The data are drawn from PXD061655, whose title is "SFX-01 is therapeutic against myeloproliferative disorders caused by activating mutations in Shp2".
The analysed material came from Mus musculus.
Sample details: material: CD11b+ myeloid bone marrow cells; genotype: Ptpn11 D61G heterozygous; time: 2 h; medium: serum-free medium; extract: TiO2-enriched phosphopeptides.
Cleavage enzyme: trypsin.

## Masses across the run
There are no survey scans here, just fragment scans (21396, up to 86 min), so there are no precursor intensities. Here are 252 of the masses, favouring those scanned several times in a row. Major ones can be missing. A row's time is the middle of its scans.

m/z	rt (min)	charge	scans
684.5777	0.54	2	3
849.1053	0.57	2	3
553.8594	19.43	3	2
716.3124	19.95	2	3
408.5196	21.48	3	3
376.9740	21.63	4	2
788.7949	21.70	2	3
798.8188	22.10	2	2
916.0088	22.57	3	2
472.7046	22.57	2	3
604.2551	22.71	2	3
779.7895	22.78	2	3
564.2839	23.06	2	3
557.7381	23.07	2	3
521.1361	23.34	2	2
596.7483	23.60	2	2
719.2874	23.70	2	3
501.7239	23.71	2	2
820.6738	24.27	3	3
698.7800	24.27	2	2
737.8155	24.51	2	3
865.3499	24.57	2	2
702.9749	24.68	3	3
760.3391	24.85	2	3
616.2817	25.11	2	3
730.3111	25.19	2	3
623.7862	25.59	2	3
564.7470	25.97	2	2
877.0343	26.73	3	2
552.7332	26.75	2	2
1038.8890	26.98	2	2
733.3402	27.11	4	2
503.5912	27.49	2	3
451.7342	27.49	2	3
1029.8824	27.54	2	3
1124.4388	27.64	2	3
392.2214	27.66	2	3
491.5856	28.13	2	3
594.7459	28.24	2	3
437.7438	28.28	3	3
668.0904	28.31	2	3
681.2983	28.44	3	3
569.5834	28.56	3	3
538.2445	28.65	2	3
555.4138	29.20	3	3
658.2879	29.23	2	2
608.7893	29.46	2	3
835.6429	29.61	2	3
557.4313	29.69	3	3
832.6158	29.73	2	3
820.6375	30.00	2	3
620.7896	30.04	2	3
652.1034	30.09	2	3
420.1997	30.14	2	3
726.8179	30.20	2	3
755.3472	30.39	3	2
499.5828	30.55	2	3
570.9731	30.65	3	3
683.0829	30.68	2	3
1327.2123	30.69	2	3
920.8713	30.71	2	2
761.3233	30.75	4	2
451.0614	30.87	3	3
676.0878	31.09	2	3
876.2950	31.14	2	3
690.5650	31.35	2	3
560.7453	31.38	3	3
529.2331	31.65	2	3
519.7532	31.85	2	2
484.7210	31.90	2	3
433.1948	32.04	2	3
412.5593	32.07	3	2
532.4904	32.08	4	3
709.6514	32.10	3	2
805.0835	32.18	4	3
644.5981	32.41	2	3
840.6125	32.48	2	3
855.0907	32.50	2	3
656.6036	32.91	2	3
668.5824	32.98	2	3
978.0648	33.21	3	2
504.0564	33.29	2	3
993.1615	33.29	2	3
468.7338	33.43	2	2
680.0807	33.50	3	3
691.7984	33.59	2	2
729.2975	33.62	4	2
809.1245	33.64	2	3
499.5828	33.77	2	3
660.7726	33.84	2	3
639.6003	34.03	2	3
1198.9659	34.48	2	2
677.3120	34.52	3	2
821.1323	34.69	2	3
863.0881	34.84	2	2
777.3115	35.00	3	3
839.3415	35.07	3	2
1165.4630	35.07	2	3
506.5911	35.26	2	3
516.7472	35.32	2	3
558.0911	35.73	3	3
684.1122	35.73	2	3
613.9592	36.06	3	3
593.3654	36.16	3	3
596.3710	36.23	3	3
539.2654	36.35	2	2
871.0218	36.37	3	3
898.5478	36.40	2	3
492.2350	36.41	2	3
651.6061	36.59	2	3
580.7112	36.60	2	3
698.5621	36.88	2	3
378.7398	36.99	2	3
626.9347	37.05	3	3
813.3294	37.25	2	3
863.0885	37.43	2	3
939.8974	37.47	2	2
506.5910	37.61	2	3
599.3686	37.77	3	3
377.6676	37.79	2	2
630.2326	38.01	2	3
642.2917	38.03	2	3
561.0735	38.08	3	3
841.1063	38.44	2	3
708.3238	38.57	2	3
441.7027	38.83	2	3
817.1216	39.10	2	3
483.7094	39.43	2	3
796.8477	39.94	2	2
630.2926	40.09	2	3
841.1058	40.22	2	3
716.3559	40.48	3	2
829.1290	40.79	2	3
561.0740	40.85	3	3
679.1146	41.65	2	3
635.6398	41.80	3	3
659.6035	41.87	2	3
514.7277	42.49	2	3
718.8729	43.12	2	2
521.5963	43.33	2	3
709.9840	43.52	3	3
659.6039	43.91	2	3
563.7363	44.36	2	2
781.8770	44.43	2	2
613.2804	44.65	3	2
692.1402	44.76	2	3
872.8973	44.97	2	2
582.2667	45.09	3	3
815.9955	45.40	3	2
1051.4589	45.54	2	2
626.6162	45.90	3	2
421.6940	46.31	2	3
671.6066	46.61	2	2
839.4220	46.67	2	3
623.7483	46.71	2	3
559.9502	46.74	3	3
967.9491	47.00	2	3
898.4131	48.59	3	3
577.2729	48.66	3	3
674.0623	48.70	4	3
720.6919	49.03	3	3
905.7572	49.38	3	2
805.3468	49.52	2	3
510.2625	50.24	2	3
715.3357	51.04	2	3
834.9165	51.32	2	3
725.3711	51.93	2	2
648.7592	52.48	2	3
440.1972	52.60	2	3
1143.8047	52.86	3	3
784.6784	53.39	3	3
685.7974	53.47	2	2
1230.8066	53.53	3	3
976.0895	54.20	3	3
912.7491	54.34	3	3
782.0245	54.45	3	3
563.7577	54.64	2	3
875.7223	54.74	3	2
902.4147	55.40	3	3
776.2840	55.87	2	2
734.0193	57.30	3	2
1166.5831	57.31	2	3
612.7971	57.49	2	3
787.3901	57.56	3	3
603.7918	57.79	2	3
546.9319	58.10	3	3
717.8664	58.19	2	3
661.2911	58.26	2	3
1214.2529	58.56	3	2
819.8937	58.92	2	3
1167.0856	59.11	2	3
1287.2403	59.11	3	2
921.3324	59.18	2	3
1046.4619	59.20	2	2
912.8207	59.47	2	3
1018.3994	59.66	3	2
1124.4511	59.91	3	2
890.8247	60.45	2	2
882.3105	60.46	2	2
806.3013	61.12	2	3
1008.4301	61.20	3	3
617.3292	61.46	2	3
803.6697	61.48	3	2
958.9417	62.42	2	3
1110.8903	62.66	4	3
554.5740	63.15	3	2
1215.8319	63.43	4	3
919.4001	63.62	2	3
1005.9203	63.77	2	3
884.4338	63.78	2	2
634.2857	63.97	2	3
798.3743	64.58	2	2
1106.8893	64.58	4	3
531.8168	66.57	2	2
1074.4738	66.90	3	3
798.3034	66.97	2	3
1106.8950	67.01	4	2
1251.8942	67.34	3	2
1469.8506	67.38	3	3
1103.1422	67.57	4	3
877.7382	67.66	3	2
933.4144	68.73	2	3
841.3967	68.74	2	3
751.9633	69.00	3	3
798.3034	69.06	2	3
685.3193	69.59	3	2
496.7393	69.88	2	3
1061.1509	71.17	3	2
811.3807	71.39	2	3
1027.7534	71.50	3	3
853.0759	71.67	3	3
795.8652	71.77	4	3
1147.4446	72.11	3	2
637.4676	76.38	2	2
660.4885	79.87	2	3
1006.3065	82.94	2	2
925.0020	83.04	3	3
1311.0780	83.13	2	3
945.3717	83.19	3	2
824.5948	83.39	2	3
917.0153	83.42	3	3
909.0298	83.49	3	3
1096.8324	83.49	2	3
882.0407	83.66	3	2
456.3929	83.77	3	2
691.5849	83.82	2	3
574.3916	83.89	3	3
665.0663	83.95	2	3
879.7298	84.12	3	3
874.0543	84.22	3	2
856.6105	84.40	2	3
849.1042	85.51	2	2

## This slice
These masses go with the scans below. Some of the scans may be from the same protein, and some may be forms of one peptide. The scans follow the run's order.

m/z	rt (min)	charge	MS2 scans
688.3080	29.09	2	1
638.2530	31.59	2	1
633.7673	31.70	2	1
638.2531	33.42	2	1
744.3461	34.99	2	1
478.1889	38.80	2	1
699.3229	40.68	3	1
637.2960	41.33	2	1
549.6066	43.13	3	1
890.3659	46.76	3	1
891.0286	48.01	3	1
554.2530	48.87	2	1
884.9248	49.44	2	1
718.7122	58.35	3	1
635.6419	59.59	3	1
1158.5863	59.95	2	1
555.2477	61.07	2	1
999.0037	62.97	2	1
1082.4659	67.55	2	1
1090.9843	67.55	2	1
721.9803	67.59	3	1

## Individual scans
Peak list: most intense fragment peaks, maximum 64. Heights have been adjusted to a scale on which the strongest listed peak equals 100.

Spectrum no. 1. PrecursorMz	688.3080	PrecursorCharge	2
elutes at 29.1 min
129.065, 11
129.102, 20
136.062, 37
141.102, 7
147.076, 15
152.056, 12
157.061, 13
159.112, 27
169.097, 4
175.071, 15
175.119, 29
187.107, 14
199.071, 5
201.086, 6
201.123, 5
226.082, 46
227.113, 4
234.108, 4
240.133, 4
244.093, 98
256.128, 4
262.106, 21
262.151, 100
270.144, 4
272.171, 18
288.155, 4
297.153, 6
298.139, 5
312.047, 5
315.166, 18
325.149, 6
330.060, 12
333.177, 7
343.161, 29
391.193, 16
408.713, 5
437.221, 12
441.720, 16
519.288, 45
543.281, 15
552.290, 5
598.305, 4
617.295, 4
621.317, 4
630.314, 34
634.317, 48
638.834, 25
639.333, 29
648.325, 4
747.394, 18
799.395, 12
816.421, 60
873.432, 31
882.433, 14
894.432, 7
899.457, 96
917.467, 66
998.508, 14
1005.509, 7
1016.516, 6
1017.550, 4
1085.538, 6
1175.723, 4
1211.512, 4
Call: SSSVTS(+79.97)IDKESR, near certain, 99%
From: Syntaxin-binding protein 5 (Stxbp5, Q8K400)
Labelled peaks: y1 (175.12); y2 (262.15); y3 (391.19); y4 (519.29); y5 (634.32); y6 (747.39); b2 (175.07); b3 (262.11); y7-H3PO4 (816.42); y7-H3PO4²⁺ (408.71); y8-H3PO4 (917.47); y10-H3PO4²⁺ (552.29); b2-H2O (157.06); b3-H2O (244.09); b4-H2O (343.16); a2 (147.08); a3 (234.11); internal SV-CO (159.11); internal SV-H2O (169.10); internal SV (187.11); internal VT (201.12); internal SVT-H2O (270.14); internal SVT (288.16)

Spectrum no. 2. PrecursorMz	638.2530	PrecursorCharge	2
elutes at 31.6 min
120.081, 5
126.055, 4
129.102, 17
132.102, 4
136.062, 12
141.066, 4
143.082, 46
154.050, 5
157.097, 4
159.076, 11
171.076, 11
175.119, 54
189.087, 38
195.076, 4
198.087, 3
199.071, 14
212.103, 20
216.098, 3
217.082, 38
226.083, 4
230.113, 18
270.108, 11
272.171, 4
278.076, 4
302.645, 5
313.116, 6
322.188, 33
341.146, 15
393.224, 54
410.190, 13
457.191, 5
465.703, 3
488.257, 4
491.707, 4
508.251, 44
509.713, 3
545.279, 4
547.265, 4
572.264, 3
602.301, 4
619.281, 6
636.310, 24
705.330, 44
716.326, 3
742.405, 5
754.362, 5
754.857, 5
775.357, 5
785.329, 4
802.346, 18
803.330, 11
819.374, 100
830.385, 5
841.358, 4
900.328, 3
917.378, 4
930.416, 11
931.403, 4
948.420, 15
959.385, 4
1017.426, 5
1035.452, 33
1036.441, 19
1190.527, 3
Call: AASENS(+79.97)QDAFR, near certain, 99%
From: DNA-binding protein Ikaros (Ikzf1, Q03267)
Labelled peaks: y1 (175.12); y2 (322.19); y3 (393.22); y4 (508.25); y5 (636.31); b2 (143.08); b3 (230.11); y5-NH3 (619.28); y6-H3PO4 (705.33); y7-H3PO4 (819.37); y7-NH3 (900.33); y7-H3PO4²⁺ (410.19); y8-H3PO4 (948.42); y9-H3PO4 (1035.45); b3-H2O (212.10); b4-H2O (341.15); internal AS-H2O (141.07); internal AS (159.08); internal SE-CO (189.09); internal SE-H2O (199.07); internal SE (217.08); imm. F (120.08)

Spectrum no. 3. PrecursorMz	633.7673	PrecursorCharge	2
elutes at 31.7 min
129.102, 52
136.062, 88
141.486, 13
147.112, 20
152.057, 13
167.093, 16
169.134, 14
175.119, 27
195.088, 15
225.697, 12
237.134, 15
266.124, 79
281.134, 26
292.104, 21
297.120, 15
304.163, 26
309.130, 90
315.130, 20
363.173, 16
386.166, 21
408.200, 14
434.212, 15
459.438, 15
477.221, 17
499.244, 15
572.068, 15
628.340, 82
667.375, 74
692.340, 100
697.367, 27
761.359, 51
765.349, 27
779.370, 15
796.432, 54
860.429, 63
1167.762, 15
Call: no confident match

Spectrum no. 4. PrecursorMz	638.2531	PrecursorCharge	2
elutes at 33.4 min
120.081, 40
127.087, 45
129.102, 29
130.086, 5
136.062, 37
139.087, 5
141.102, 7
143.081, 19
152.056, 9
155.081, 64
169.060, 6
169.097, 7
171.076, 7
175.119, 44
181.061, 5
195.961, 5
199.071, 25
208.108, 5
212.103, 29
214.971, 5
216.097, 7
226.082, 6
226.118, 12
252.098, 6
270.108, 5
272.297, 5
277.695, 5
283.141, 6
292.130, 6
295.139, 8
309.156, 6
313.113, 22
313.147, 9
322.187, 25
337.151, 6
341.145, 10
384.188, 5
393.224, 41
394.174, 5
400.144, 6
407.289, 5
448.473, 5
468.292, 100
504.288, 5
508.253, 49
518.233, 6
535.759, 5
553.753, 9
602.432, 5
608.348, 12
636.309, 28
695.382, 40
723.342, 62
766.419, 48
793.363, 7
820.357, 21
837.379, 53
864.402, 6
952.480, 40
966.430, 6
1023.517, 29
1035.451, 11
The same precursor as scan 2, but 2 min later. A modification may sit on another residue here, which would move the fragments between the two sites. Recurring here: that scan's b2, y1, y2, y3, y4 and y5.
Call: AAS(+79.97)ENSQDAFR, near certain, 99%
From: DNA-binding protein Ikaros (Ikzf1, Q03267)
Labelled peaks: y1 (175.12); y2 (322.19); y3 (393.22); y4 (508.25); y5 (636.31); y6 (723.34); y7 (837.38); y8 (966.43); b2 (143.08); y7-NH3 (820.36); y9-H3PO4 (1035.45); y9-H3PO4²⁺ (518.23); y10-H3PO4²⁺ (553.75); b3-H3PO4 (212.10); b4-H3PO4 (341.15); imm. F (120.08)

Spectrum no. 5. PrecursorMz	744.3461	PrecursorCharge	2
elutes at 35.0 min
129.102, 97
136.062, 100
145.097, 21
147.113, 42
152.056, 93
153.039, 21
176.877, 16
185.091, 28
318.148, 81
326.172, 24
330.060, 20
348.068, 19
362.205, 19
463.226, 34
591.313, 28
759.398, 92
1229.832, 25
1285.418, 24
Call: DPLHVS(+79.97)PATQSQK, near certain, 99%
From: AF4/FMR2 family member 1 (Aff1, O88573)
Labelled peaks: y1 (147.11); y3 (362.21); y5 (591.31); y7 (759.40); b3 (326.17); b4 (463.23); y1-H2O (129.10); a2 (185.09)

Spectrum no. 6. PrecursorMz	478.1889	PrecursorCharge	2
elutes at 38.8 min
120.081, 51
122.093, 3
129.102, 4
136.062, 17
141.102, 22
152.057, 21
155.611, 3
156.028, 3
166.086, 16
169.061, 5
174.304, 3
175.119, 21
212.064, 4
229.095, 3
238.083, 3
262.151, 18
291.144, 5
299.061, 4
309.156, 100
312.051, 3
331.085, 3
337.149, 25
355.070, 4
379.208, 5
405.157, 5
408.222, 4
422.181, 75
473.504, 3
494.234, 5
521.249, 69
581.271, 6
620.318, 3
Call: (-17.03)-QGS(+79.97)VVC(+57.02)SR, near certain, 99%
From: FERM domain-containing protein 8 (Frmd8, Q3UFK8)
Labelled peaks: y1 (175.12); y2 (262.15); y3 (422.18); y4 (521.25); y5 (620.32); b2 (169.06); y3-NH3 (405.16); b3-H3PO4 (238.08); b4-H3PO4 (337.15)

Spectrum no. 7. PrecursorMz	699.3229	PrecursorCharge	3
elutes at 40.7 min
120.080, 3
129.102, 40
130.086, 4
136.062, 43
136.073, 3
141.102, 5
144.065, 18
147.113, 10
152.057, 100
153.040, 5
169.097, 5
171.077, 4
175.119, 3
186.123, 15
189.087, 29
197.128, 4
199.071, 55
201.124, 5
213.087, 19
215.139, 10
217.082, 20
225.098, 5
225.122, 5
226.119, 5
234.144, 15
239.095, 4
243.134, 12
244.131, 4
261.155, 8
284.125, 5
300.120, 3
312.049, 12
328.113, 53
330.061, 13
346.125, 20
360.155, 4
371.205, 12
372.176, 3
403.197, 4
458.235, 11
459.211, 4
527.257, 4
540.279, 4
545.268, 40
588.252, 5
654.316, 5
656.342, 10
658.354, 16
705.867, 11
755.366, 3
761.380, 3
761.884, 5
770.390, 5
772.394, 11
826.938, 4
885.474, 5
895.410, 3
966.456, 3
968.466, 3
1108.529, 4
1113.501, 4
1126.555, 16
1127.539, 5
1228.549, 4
Call: DTELEVGKGS(+79.97)DLNISSHSK, near certain, 99%
From: Centrosomal protein POC5 (Poc5, Q9DBS8)
Labelled peaks: y1 (147.11); y2 (234.14); y3 (371.21); y4 (458.24); y5 (545.27); y6 (658.35); y7 (772.39); y8 (885.47); b2 (217.08); b3 (346.13); b4 (459.21); b5 (588.25); y1-H2O (129.10); y1-NH3 (130.09); y5-H2O (527.26); y7-NH3 (755.37); y11-H3PO4 (1126.56); y13-H3PO4²⁺ (656.34); y14-H3PO4²⁺ (705.87); y15-H3PO4²⁺ (770.39); y16-H3PO4²⁺ (826.94); b2-H2O (199.07); b3-H2O (328.11); b11-H3PO4 (1113.50); a2 (189.09); internal GK (186.12); internal IS (201.12); internal EL-CO (215.14); internal SH (225.10); internal EL-H2O (225.12); internal EL (243.13); internal ELE (372.18)

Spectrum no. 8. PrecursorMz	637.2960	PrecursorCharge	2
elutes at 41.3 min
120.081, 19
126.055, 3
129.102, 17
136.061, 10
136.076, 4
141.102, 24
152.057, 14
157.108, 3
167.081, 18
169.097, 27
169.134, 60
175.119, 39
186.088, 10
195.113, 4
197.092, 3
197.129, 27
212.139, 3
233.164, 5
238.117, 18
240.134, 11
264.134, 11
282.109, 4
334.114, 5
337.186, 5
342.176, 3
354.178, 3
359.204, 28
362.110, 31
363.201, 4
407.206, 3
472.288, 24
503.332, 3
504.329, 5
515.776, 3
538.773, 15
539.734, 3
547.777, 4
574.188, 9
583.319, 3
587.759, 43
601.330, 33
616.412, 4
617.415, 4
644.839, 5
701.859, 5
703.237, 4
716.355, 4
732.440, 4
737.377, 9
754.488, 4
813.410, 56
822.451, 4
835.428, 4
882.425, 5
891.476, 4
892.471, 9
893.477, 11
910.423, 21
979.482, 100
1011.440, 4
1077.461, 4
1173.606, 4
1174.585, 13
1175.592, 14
Call: VPPS(+79.97)PDELPSR, near certain, 99%
From: Synaptotagmin-like protein 1 (Sytl1, Q99N80)
Labelled peaks: y1 (175.12); y3 (359.20); y4 (472.29); y5 (601.33); y6 (716.36); y7 (813.41); y7²⁺ (407.21); y9 (1077.46); y10²⁺ (587.76); b2 (197.13); y1-H2O (157.11); y3-NH3 (342.18); y5-H2O (583.32); y8-H3PO4 (882.43); y9-H3PO4 (979.48); y10-H3PO4²⁺ (538.77); b4-H3PO4 (363.20); a2 (169.13); internal PP (195.11); internal PPS(+79.97) (362.11); internal PPS(+79.97)PD (574.19); internal PPS(+79.97)PDE (703.24)

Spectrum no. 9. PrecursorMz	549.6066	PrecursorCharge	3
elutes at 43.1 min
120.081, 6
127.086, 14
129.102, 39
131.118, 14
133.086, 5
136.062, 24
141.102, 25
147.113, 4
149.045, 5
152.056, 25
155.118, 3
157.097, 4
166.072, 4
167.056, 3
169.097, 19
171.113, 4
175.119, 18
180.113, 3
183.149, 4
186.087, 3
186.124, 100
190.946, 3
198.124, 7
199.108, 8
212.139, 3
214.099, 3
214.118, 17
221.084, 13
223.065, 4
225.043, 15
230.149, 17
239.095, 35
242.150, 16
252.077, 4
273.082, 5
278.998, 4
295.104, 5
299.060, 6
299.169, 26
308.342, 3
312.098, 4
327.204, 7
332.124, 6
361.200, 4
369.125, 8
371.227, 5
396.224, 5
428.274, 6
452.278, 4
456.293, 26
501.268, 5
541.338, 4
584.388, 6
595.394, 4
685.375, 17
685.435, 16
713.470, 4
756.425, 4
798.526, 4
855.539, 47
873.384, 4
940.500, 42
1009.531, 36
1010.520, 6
Call: NVPTKS(+79.97)PSAPINWR, very likely, 90%
From: Mitogen-activated protein kinase kinase kinase 3 (Map3k3, Q61084)
Labelled peaks: y1 (175.12); y2 (361.20); y5 (685.38); y6 (756.43); y8 (940.50); b2 (214.12); y9-H3PO4 (1009.53); b8-H2O (873.38); a2 (186.12); internal PTK (327.20); internal APIN (396.22)

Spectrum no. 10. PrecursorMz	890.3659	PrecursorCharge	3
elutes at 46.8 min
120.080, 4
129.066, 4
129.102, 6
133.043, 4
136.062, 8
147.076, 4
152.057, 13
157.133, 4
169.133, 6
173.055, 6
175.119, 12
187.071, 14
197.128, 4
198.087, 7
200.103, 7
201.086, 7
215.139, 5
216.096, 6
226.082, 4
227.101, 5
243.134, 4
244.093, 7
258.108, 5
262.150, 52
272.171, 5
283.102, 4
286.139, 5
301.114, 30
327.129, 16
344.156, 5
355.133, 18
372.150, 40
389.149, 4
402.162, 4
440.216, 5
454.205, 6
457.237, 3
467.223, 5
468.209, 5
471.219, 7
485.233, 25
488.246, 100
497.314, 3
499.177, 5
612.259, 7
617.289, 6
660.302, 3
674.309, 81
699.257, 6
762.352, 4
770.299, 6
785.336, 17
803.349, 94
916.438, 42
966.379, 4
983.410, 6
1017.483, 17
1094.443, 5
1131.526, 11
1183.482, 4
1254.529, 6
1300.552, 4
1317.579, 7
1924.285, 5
Call: GDQALGS(+79.97)DGEAEAAGENTIEGEPESR, near certain, 99%
From: a variant or close relative of Synaptotagmin-like protein 1 (Sytl1, Q99N80)
Labelled peaks: y1 (175.12); y2 (262.15); y4 (488.25); y5 (617.29); y6 (674.31); y7 (803.35); y8 (916.44); y9 (1017.48); y10 (1131.53); y12 (1317.58); b2 (173.06); b3 (301.11); b4 (372.15); b5 (485.23); y4-NH3 (471.22); y7-H2O (785.34); y12-NH3 (1300.55); b3-H2O (283.10); b5-H2O (467.22); b5-NH3 (468.21); b11-H3PO4 (983.41); b13-H3PO4 (1183.48); b14-H3PO4 (1254.53); a4 (344.16); a5 (457.24); internal AG (129.07); internal GE (187.07); internal TI-H2O (197.13); internal NT-H2O (198.09); internal QA (200.10); internal EA (201.09); internal TI (215.14); internal NT (216.10); internal EP (227.10); internal IE (243.13); internal DQ (244.09); internal GEA (258.11); internal GENT (402.16)

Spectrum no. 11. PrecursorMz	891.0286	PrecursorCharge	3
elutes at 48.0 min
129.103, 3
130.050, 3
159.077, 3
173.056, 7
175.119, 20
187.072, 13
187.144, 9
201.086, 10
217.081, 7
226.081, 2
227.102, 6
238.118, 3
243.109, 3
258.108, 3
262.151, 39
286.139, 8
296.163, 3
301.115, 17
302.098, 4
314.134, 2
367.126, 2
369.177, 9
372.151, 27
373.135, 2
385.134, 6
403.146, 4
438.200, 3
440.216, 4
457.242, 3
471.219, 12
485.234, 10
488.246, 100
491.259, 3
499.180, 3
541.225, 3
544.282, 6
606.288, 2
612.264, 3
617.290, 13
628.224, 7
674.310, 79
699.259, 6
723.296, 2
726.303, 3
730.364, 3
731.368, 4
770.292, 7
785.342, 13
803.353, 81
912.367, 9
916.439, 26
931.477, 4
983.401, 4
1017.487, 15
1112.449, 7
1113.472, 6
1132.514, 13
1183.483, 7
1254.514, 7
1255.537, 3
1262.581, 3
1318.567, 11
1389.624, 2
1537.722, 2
Call: GDQALGS(+79.97)DGEAEAAGEDTIEGEPESR isolated at M+1, near certain, 99%
From: Synaptotagmin-like protein 1 (Sytl1, Q99N80)
Labelled peaks: y1 (175.12); y2 (262.15); y4 (488.25); y5 (617.29); y6 (674.31); y7 (803.35); y8 (916.44); y9 (1017.49); y10 (1132.51); y12 (1318.57); y13 (1389.62); b2 (173.06); b3 (301.12); b4 (372.15); b5 (485.23); y4-NH3 (471.22); y7-H2O (785.34); b8-H3PO4 (726.30); b10-H3PO4 (912.37); b11-H3PO4 (983.40); b12-H3PO4 (1112.45); b13-H3PO4 (1183.48); b14-H3PO4 (1254.51); a5 (457.24); internal GE-CO (159.08); internal GE (187.07); internal EA (201.09); internal DT (217.08); internal EP (227.10); internal GEA (258.11); internal DGE (302.10); internal PES (314.13); internal DGEA (373.14); internal GEDT (403.15)

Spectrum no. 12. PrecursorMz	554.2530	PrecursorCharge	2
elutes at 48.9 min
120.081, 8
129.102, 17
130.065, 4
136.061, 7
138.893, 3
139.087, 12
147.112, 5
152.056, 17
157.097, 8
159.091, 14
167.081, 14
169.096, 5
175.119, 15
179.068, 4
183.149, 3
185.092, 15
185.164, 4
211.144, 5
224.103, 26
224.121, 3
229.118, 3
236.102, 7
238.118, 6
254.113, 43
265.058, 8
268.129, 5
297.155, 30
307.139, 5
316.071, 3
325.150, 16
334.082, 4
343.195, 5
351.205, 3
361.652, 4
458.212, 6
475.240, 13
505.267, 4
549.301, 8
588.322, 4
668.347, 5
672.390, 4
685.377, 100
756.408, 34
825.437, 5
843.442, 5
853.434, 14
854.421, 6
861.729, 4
Against scan 9, the neutral mass is about 539.31 Da lighter. Shared peaks include scan 9's y1, y5 and y6.
Call: S(+79.97)PSAPINWR, near certain, 98%
From: Mitogen-activated protein kinase kinase kinase 3 (Map3k3, Q61084)
Labelled peaks: y1 (175.12); y3 (475.24); y4 (588.32); y5 (685.38); y5²⁺ (343.20); y6 (756.41); y7 (843.44); b2 (265.06); y3-NH3 (458.21); y5-NH3 (668.35); y7-H2O (825.44); b2-H3PO4 (167.08); b3-H3PO4 (254.11); b3-H2O (334.08); b4-H3PO4 (325.15); parent-H3PO4²⁺ (505.27); internal PS-CO (157.10); internal AP (169.10); internal PI-CO (183.15); internal PS (185.09); internal PI (211.14); imm. W (159.09)

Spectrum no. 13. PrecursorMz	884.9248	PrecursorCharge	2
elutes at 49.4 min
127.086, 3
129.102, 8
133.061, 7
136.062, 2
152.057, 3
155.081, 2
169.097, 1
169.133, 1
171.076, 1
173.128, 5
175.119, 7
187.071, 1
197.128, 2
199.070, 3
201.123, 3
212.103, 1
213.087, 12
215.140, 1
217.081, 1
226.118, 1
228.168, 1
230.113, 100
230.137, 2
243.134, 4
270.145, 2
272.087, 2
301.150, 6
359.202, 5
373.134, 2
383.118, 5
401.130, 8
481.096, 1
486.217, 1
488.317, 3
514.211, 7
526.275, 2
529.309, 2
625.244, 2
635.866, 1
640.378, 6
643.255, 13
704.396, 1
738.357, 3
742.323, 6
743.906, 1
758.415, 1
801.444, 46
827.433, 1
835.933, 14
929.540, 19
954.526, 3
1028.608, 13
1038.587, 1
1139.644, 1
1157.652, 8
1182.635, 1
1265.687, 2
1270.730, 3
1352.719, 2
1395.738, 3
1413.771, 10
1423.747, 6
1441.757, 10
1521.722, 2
Call: S(+79.97)DSELEVKPSESLLR, near certain, 98%
From: Phosphatidate phosphatase LPIN2 (Lpin2, Q99PI5)
Labelled peaks: y1 (175.12); y4 (488.32); y6 (704.40); y7 (801.44); y8 (929.54); y9 (1028.61); y10 (1157.65); y11 (1270.73); y11²⁺ (635.87); y13²⁺ (743.91); y10-H2O (1139.64); b3-H3PO4 (272.09); b4-H3PO4 (401.13); b4-H2O (481.10); b5-H3PO4 (514.21); b6-H3PO4 (643.26); b7-H3PO4 (742.32); parent-H3PO4²⁺ (835.93)

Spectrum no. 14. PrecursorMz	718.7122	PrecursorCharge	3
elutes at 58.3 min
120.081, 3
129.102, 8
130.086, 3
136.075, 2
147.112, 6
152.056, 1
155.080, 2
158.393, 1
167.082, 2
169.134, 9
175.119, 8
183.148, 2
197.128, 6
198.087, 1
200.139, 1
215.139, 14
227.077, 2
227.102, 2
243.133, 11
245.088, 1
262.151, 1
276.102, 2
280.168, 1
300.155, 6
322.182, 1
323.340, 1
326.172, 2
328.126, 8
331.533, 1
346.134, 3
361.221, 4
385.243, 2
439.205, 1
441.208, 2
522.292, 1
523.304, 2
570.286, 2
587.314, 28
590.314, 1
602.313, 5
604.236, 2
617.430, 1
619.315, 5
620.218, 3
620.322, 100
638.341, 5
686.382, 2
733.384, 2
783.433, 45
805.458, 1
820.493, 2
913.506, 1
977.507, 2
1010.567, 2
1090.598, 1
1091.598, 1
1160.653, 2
Call: LEGLKPLS(+79.97)PENLPVPEVSR, near certain, 99%
From: Coiled-coil domain-containing protein 86 (Ccdc86, Q9JJ89)
Labelled peaks: y1 (175.12); y2 (262.15); y3 (361.22); y5 (587.31); y6 (686.38); y7 (783.43); y9 (1010.57); b2 (243.13); b3 (300.16); y5-NH3 (570.29); b8-H3PO4 (820.49); a2 (215.14); internal VPE (326.17); internal PVPEV (522.29); internal PLS(+79.97)PE (604.24)

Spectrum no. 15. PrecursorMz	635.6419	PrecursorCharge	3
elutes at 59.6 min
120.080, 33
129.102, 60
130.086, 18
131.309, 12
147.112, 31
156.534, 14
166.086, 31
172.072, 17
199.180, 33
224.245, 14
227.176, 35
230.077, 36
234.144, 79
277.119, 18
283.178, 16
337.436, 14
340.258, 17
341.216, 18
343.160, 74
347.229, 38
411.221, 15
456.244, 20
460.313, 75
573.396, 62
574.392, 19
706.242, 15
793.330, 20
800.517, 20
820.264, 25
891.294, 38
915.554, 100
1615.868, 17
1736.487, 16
Call: SNHS(+79.97)AQDAVDNLLLLSK, likely, 70%; alternatively S(+79.97)NHSAQDAVDNLLLLSK, long shot, 30%
Too few site-determining ions to place the modification firmly.
From: DNA-binding protein Ikaros (Ikzf1, Q03267)
Labelled peaks (first sequence): y1 (147.11); y2 (234.14); y3 (347.23); y4 (460.31); y5 (573.40); y7 (800.52); y8 (915.55); b7 (820.26); b8 (891.29); y1-H2O (129.10); y1-NH3 (130.09); b8-H3PO4 (793.33); internal LL-CO (199.18); internal LL (227.18); internal DN (230.08); internal LLL (340.26); internal NLL (341.22); internal DNL (343.16); internal DNLL (456.24)

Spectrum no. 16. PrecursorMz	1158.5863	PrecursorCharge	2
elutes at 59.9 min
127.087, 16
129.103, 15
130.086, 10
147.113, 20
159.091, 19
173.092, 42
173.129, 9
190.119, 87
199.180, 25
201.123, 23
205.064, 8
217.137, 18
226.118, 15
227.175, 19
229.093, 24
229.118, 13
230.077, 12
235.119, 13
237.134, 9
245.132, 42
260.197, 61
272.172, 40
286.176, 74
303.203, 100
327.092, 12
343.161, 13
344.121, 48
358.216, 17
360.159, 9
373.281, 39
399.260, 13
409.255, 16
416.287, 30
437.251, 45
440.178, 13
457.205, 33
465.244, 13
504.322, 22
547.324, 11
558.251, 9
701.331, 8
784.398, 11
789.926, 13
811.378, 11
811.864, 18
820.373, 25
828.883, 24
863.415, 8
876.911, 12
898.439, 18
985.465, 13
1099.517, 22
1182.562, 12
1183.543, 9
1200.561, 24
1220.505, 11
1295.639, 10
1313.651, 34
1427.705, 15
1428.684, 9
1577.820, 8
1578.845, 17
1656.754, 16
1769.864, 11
Call: unknown

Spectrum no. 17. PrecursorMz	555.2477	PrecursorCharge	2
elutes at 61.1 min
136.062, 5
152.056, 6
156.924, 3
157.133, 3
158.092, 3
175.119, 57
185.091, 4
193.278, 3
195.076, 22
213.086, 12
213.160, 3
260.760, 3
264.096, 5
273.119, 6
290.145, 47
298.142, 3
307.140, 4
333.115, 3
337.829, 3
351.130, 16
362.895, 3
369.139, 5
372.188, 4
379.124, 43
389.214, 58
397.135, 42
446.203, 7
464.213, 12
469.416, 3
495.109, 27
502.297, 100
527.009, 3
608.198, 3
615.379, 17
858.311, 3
Call: (-17.03)-QTS(+79.97)DILVDR, near certain, 98%
From: PAS domain-containing serine/threonine-protein kinase (Pask, Q8CEE6)
Labelled peaks: y1 (175.12); y2 (290.15); y3 (389.21); y4 (502.30); y5 (615.38); b2 (213.09); b4 (495.11); b5 (608.20); y1-NH3 (158.09); y2-NH3 (273.12); y3-NH3 (372.19); b2-H2O (195.08); b4-H3PO4 (397.14); a2 (185.09); internal LV (213.16)

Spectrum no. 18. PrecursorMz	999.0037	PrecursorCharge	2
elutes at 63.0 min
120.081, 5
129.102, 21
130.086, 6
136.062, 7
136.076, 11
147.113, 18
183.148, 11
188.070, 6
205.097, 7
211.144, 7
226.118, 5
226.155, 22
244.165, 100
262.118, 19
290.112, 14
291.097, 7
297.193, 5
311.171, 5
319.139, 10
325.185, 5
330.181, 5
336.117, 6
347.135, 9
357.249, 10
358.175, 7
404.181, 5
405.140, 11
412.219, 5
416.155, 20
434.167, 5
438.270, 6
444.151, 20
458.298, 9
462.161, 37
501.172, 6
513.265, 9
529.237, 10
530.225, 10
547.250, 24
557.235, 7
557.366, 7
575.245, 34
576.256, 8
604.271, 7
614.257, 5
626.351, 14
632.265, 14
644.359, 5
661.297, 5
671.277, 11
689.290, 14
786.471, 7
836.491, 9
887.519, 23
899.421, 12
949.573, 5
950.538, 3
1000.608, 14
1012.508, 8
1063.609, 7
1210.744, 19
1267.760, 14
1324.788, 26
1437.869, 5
Call: GS(+79.97)YGDLGGPIITTQVTIPK, near certain, 99%
From: Heterogeneous nuclear ribonucleoprotein K (Hnrnpk, P61979)
Labelled peaks: y1 (147.11); y2 (244.17); y3 (357.25); y4 (458.30); y5 (557.37); y7 (786.47); y8 (887.52); y9 (1000.61); y11 (1210.74); y12 (1267.76); y13 (1324.79); y14 (1437.87); y1-H2O (129.10); y1-NH3 (130.09); y2-H2O (226.16); b3-H3PO4 (290.11); b4-H3PO4 (347.14); b5-H3PO4 (462.16); b6-H3PO4 (575.25); b7-H3PO4 (632.27); b8-H3PO4 (689.29); b10-H3PO4 (899.42); b11-H3PO4 (1012.51); internal PI-CO (183.15); internal PI (211.14); internal LGGP (325.19); internal YGD (336.12); imm. Y (136.08)

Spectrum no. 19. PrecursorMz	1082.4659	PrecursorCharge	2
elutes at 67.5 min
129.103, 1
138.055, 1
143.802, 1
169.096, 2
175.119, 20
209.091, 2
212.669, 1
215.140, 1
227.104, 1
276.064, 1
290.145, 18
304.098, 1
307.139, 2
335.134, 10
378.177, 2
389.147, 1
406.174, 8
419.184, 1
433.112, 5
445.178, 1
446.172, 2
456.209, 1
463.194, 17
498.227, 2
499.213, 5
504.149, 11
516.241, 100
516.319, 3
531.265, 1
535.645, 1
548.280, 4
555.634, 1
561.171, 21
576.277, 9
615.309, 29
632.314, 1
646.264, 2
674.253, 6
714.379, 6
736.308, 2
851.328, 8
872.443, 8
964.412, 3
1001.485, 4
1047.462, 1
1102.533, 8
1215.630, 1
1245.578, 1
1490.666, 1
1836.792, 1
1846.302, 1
Call: (-17.03)-QPS(+79.97)GAGLC(+57.02)DITEGTVVPEDR, near certain, 99%
From: Syntaxin-binding protein 5 (Stxbp5, Q8K400)
Labelled peaks: y1 (175.12); y2 (290.15); y3 (419.18); y4 (516.24); y5 (615.31); y6 (714.38); y8 (872.44); y9 (1001.49); y10 (1102.53); y11 (1215.63); y13 (1490.67); b2 (209.09); b4 (433.11); b5 (504.15); b6 (561.17); b7 (674.25); y4-H2O (498.23); y4-NH3 (499.21); b4-H3PO4 (335.13); b5-H3PO4 (406.17); b6-H3PO4 (463.19); b7-H3PO4 (576.28); b8-H3PO4 (736.31); b9-H3PO4 (851.33); b10-H3PO4 (964.41); internal IT (215.14); internal PE (227.10); internal C(+57.02)D (276.06); internal LC(+57.02)D (389.15); internal GLC(+57.02)D (446.17)

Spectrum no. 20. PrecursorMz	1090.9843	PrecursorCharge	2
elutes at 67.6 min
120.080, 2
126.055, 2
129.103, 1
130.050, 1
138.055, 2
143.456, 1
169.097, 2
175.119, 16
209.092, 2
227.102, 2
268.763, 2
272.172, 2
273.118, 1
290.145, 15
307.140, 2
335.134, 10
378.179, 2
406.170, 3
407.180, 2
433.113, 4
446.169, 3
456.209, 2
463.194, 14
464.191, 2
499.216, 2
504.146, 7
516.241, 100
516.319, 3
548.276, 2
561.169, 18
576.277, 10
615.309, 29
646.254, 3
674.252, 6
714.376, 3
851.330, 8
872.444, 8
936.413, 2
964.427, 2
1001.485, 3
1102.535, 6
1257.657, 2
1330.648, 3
Compared with scan 19, the neutral mass is about 17.04 Da heavier. Shared peaks include scan 19's y1, y2, y4, y5, y6, y8, y9 and y10.
Call: QPS(+79.97)GAGLC(+57.02)DITEGTVVPEDR, very likely, 90%
From: Syntaxin-binding protein 5 (Stxbp5, Q8K400)
Labelled peaks: y1 (175.12); y2 (290.15); y4 (516.24); y5 (615.31); y6 (714.38); y8 (872.44); y9 (1001.49); y10 (1102.54); y12 (1330.65); y2-NH3 (273.12); y4-NH3 (499.22); b2-NH3 (209.09); b4-NH3 (433.11); b5-NH3 (504.15); b6-NH3 (561.17); b7-NH3 (674.25); internal PE (227.10); internal GLC(+57.02)D (446.17)

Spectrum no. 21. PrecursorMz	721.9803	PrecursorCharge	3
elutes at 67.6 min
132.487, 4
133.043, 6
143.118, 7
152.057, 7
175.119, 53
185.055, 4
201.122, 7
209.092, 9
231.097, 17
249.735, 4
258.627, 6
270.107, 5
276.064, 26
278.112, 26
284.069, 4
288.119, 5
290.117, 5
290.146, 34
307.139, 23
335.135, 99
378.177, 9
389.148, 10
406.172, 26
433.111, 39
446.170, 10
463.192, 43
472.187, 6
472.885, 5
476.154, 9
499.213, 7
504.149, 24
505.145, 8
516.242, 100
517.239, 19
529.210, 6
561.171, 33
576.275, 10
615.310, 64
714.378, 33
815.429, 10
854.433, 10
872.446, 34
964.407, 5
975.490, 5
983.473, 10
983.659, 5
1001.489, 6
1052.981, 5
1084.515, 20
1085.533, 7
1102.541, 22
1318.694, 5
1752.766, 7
The same neutral mass as scan 19, at another charge and at about the same time. Shared peaks include that scan's y1, y2, y4, y5, y6, y8, y9 and y10.
Call: (-17.03)-QPS(+79.97)GAGLC(+57.02)DITEGTVVPEDR, near certain, 99%
From: Syntaxin-binding protein 5 (Stxbp5, Q8K400)
Labelled peaks: y1 (175.12); y2 (290.15); y4 (516.24); y4²⁺ (258.63); y5 (615.31); y6 (714.38); y7 (815.43); y8 (872.45); y9 (1001.49); y10 (1102.54); b2 (209.09); b4 (433.11); b5 (504.15); b6 (561.17); y4-NH3 (499.21); y8-H2O (854.43); y9-H2O (983.47); b3-H3PO4 (278.11); b4-H3PO4 (335.14); b5-H3PO4 (406.17); b6-H3PO4 (463.19); b7-H3PO4 (576.28); a5 (476.15); internal TV (201.12); internal TE (231.10); internal TEG-H2O (270.11); internal C(+57.02)D (276.06); internal TEG (288.12); internal LC(+57.02)D (389.15); internal GLC(+57.02)D (446.17); imm. C(cam) (133.04)

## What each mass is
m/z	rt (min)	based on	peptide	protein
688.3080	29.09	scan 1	SSSVTS(+79.97)IDKESR	Stxbp5
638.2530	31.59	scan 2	AASENS(+79.97)QDAFR	Ikzf1
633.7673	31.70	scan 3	unlabelled	-
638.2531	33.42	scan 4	AAS(+79.97)ENSQDAFR	Ikzf1
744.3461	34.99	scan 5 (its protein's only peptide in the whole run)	DPLHVS(+79.97)PATQSQK	Aff1 (rests on one peptide)
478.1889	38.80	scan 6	(-17.03)-QGS(+79.97)VVC(+57.02)SR	Frmd8
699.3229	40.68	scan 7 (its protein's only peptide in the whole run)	DTELEVGKGS(+79.97)DLNISSHSK	Poc5 (rests on one peptide)
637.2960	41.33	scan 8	VPPS(+79.97)PDELPSR	Sytl1
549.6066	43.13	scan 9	NVPTKS(+79.97)PSAPINWR	Map3k3
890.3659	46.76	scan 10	GDQALGS(+79.97)DGEAEAAGENTIEGEPESR	a variant or close relative of Sytl1
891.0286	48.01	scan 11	GDQALGS(+79.97)DGEAEAAGEDTIEGEPESR isolated at M+1	Sytl1
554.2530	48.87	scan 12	S(+79.97)PSAPINWR	Map3k3
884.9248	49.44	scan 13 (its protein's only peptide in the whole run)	S(+79.97)DSELEVKPSESLLR	Lpin2 (rests on one peptide)
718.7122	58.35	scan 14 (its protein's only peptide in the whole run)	LEGLKPLS(+79.97)PENLPVPEVSR	Ccdc86 (rests on one peptide)
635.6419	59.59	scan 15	SNHS(+79.97)AQDAVDNLLLLSK (site uncertain)	Ikzf1
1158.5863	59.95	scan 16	unlabelled	-
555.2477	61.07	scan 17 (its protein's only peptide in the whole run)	(-17.03)-QTS(+79.97)DILVDR	Pask (rests on one peptide)
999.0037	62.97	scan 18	GS(+79.97)YGDLGGPIITTQVTIPK	Hnrnpk
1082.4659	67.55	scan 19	(-17.03)-QPS(+79.97)GAGLC(+57.02)DITEGTVVPEDR	Stxbp5
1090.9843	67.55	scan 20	QPS(+79.97)GAGLC(+57.02)DITEGTVVPEDR	Stxbp5
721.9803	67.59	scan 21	(-17.03)-QPS(+79.97)GAGLC(+57.02)DITEGTVVPEDR	Stxbp5

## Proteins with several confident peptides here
- Scans 1, 19, 20 and 21: 2 peptides of Syntaxin-binding protein 5 (Stxbp5, Q8K400). These scans cover residues 691-710 and 781-792 of its 1152 residues.
- Scans 2, 4 and 15: 2 peptides of DNA-binding protein Ikaros (Ikzf1, Q03267). These scans cover residues 357-373 and 435-445 of its 517 residues.
- Scans 8, 10 and 11: 3 peptides of Synaptotagmin-like protein 1 (Sytl1, Q99N80) or of its close relatives.
- Scans 9 and 12: 2 peptides of Mitogen-activated protein kinase kinase kinase 3 (Map3k3, Q61084). These scans cover residues 350-363 of its 626 residues.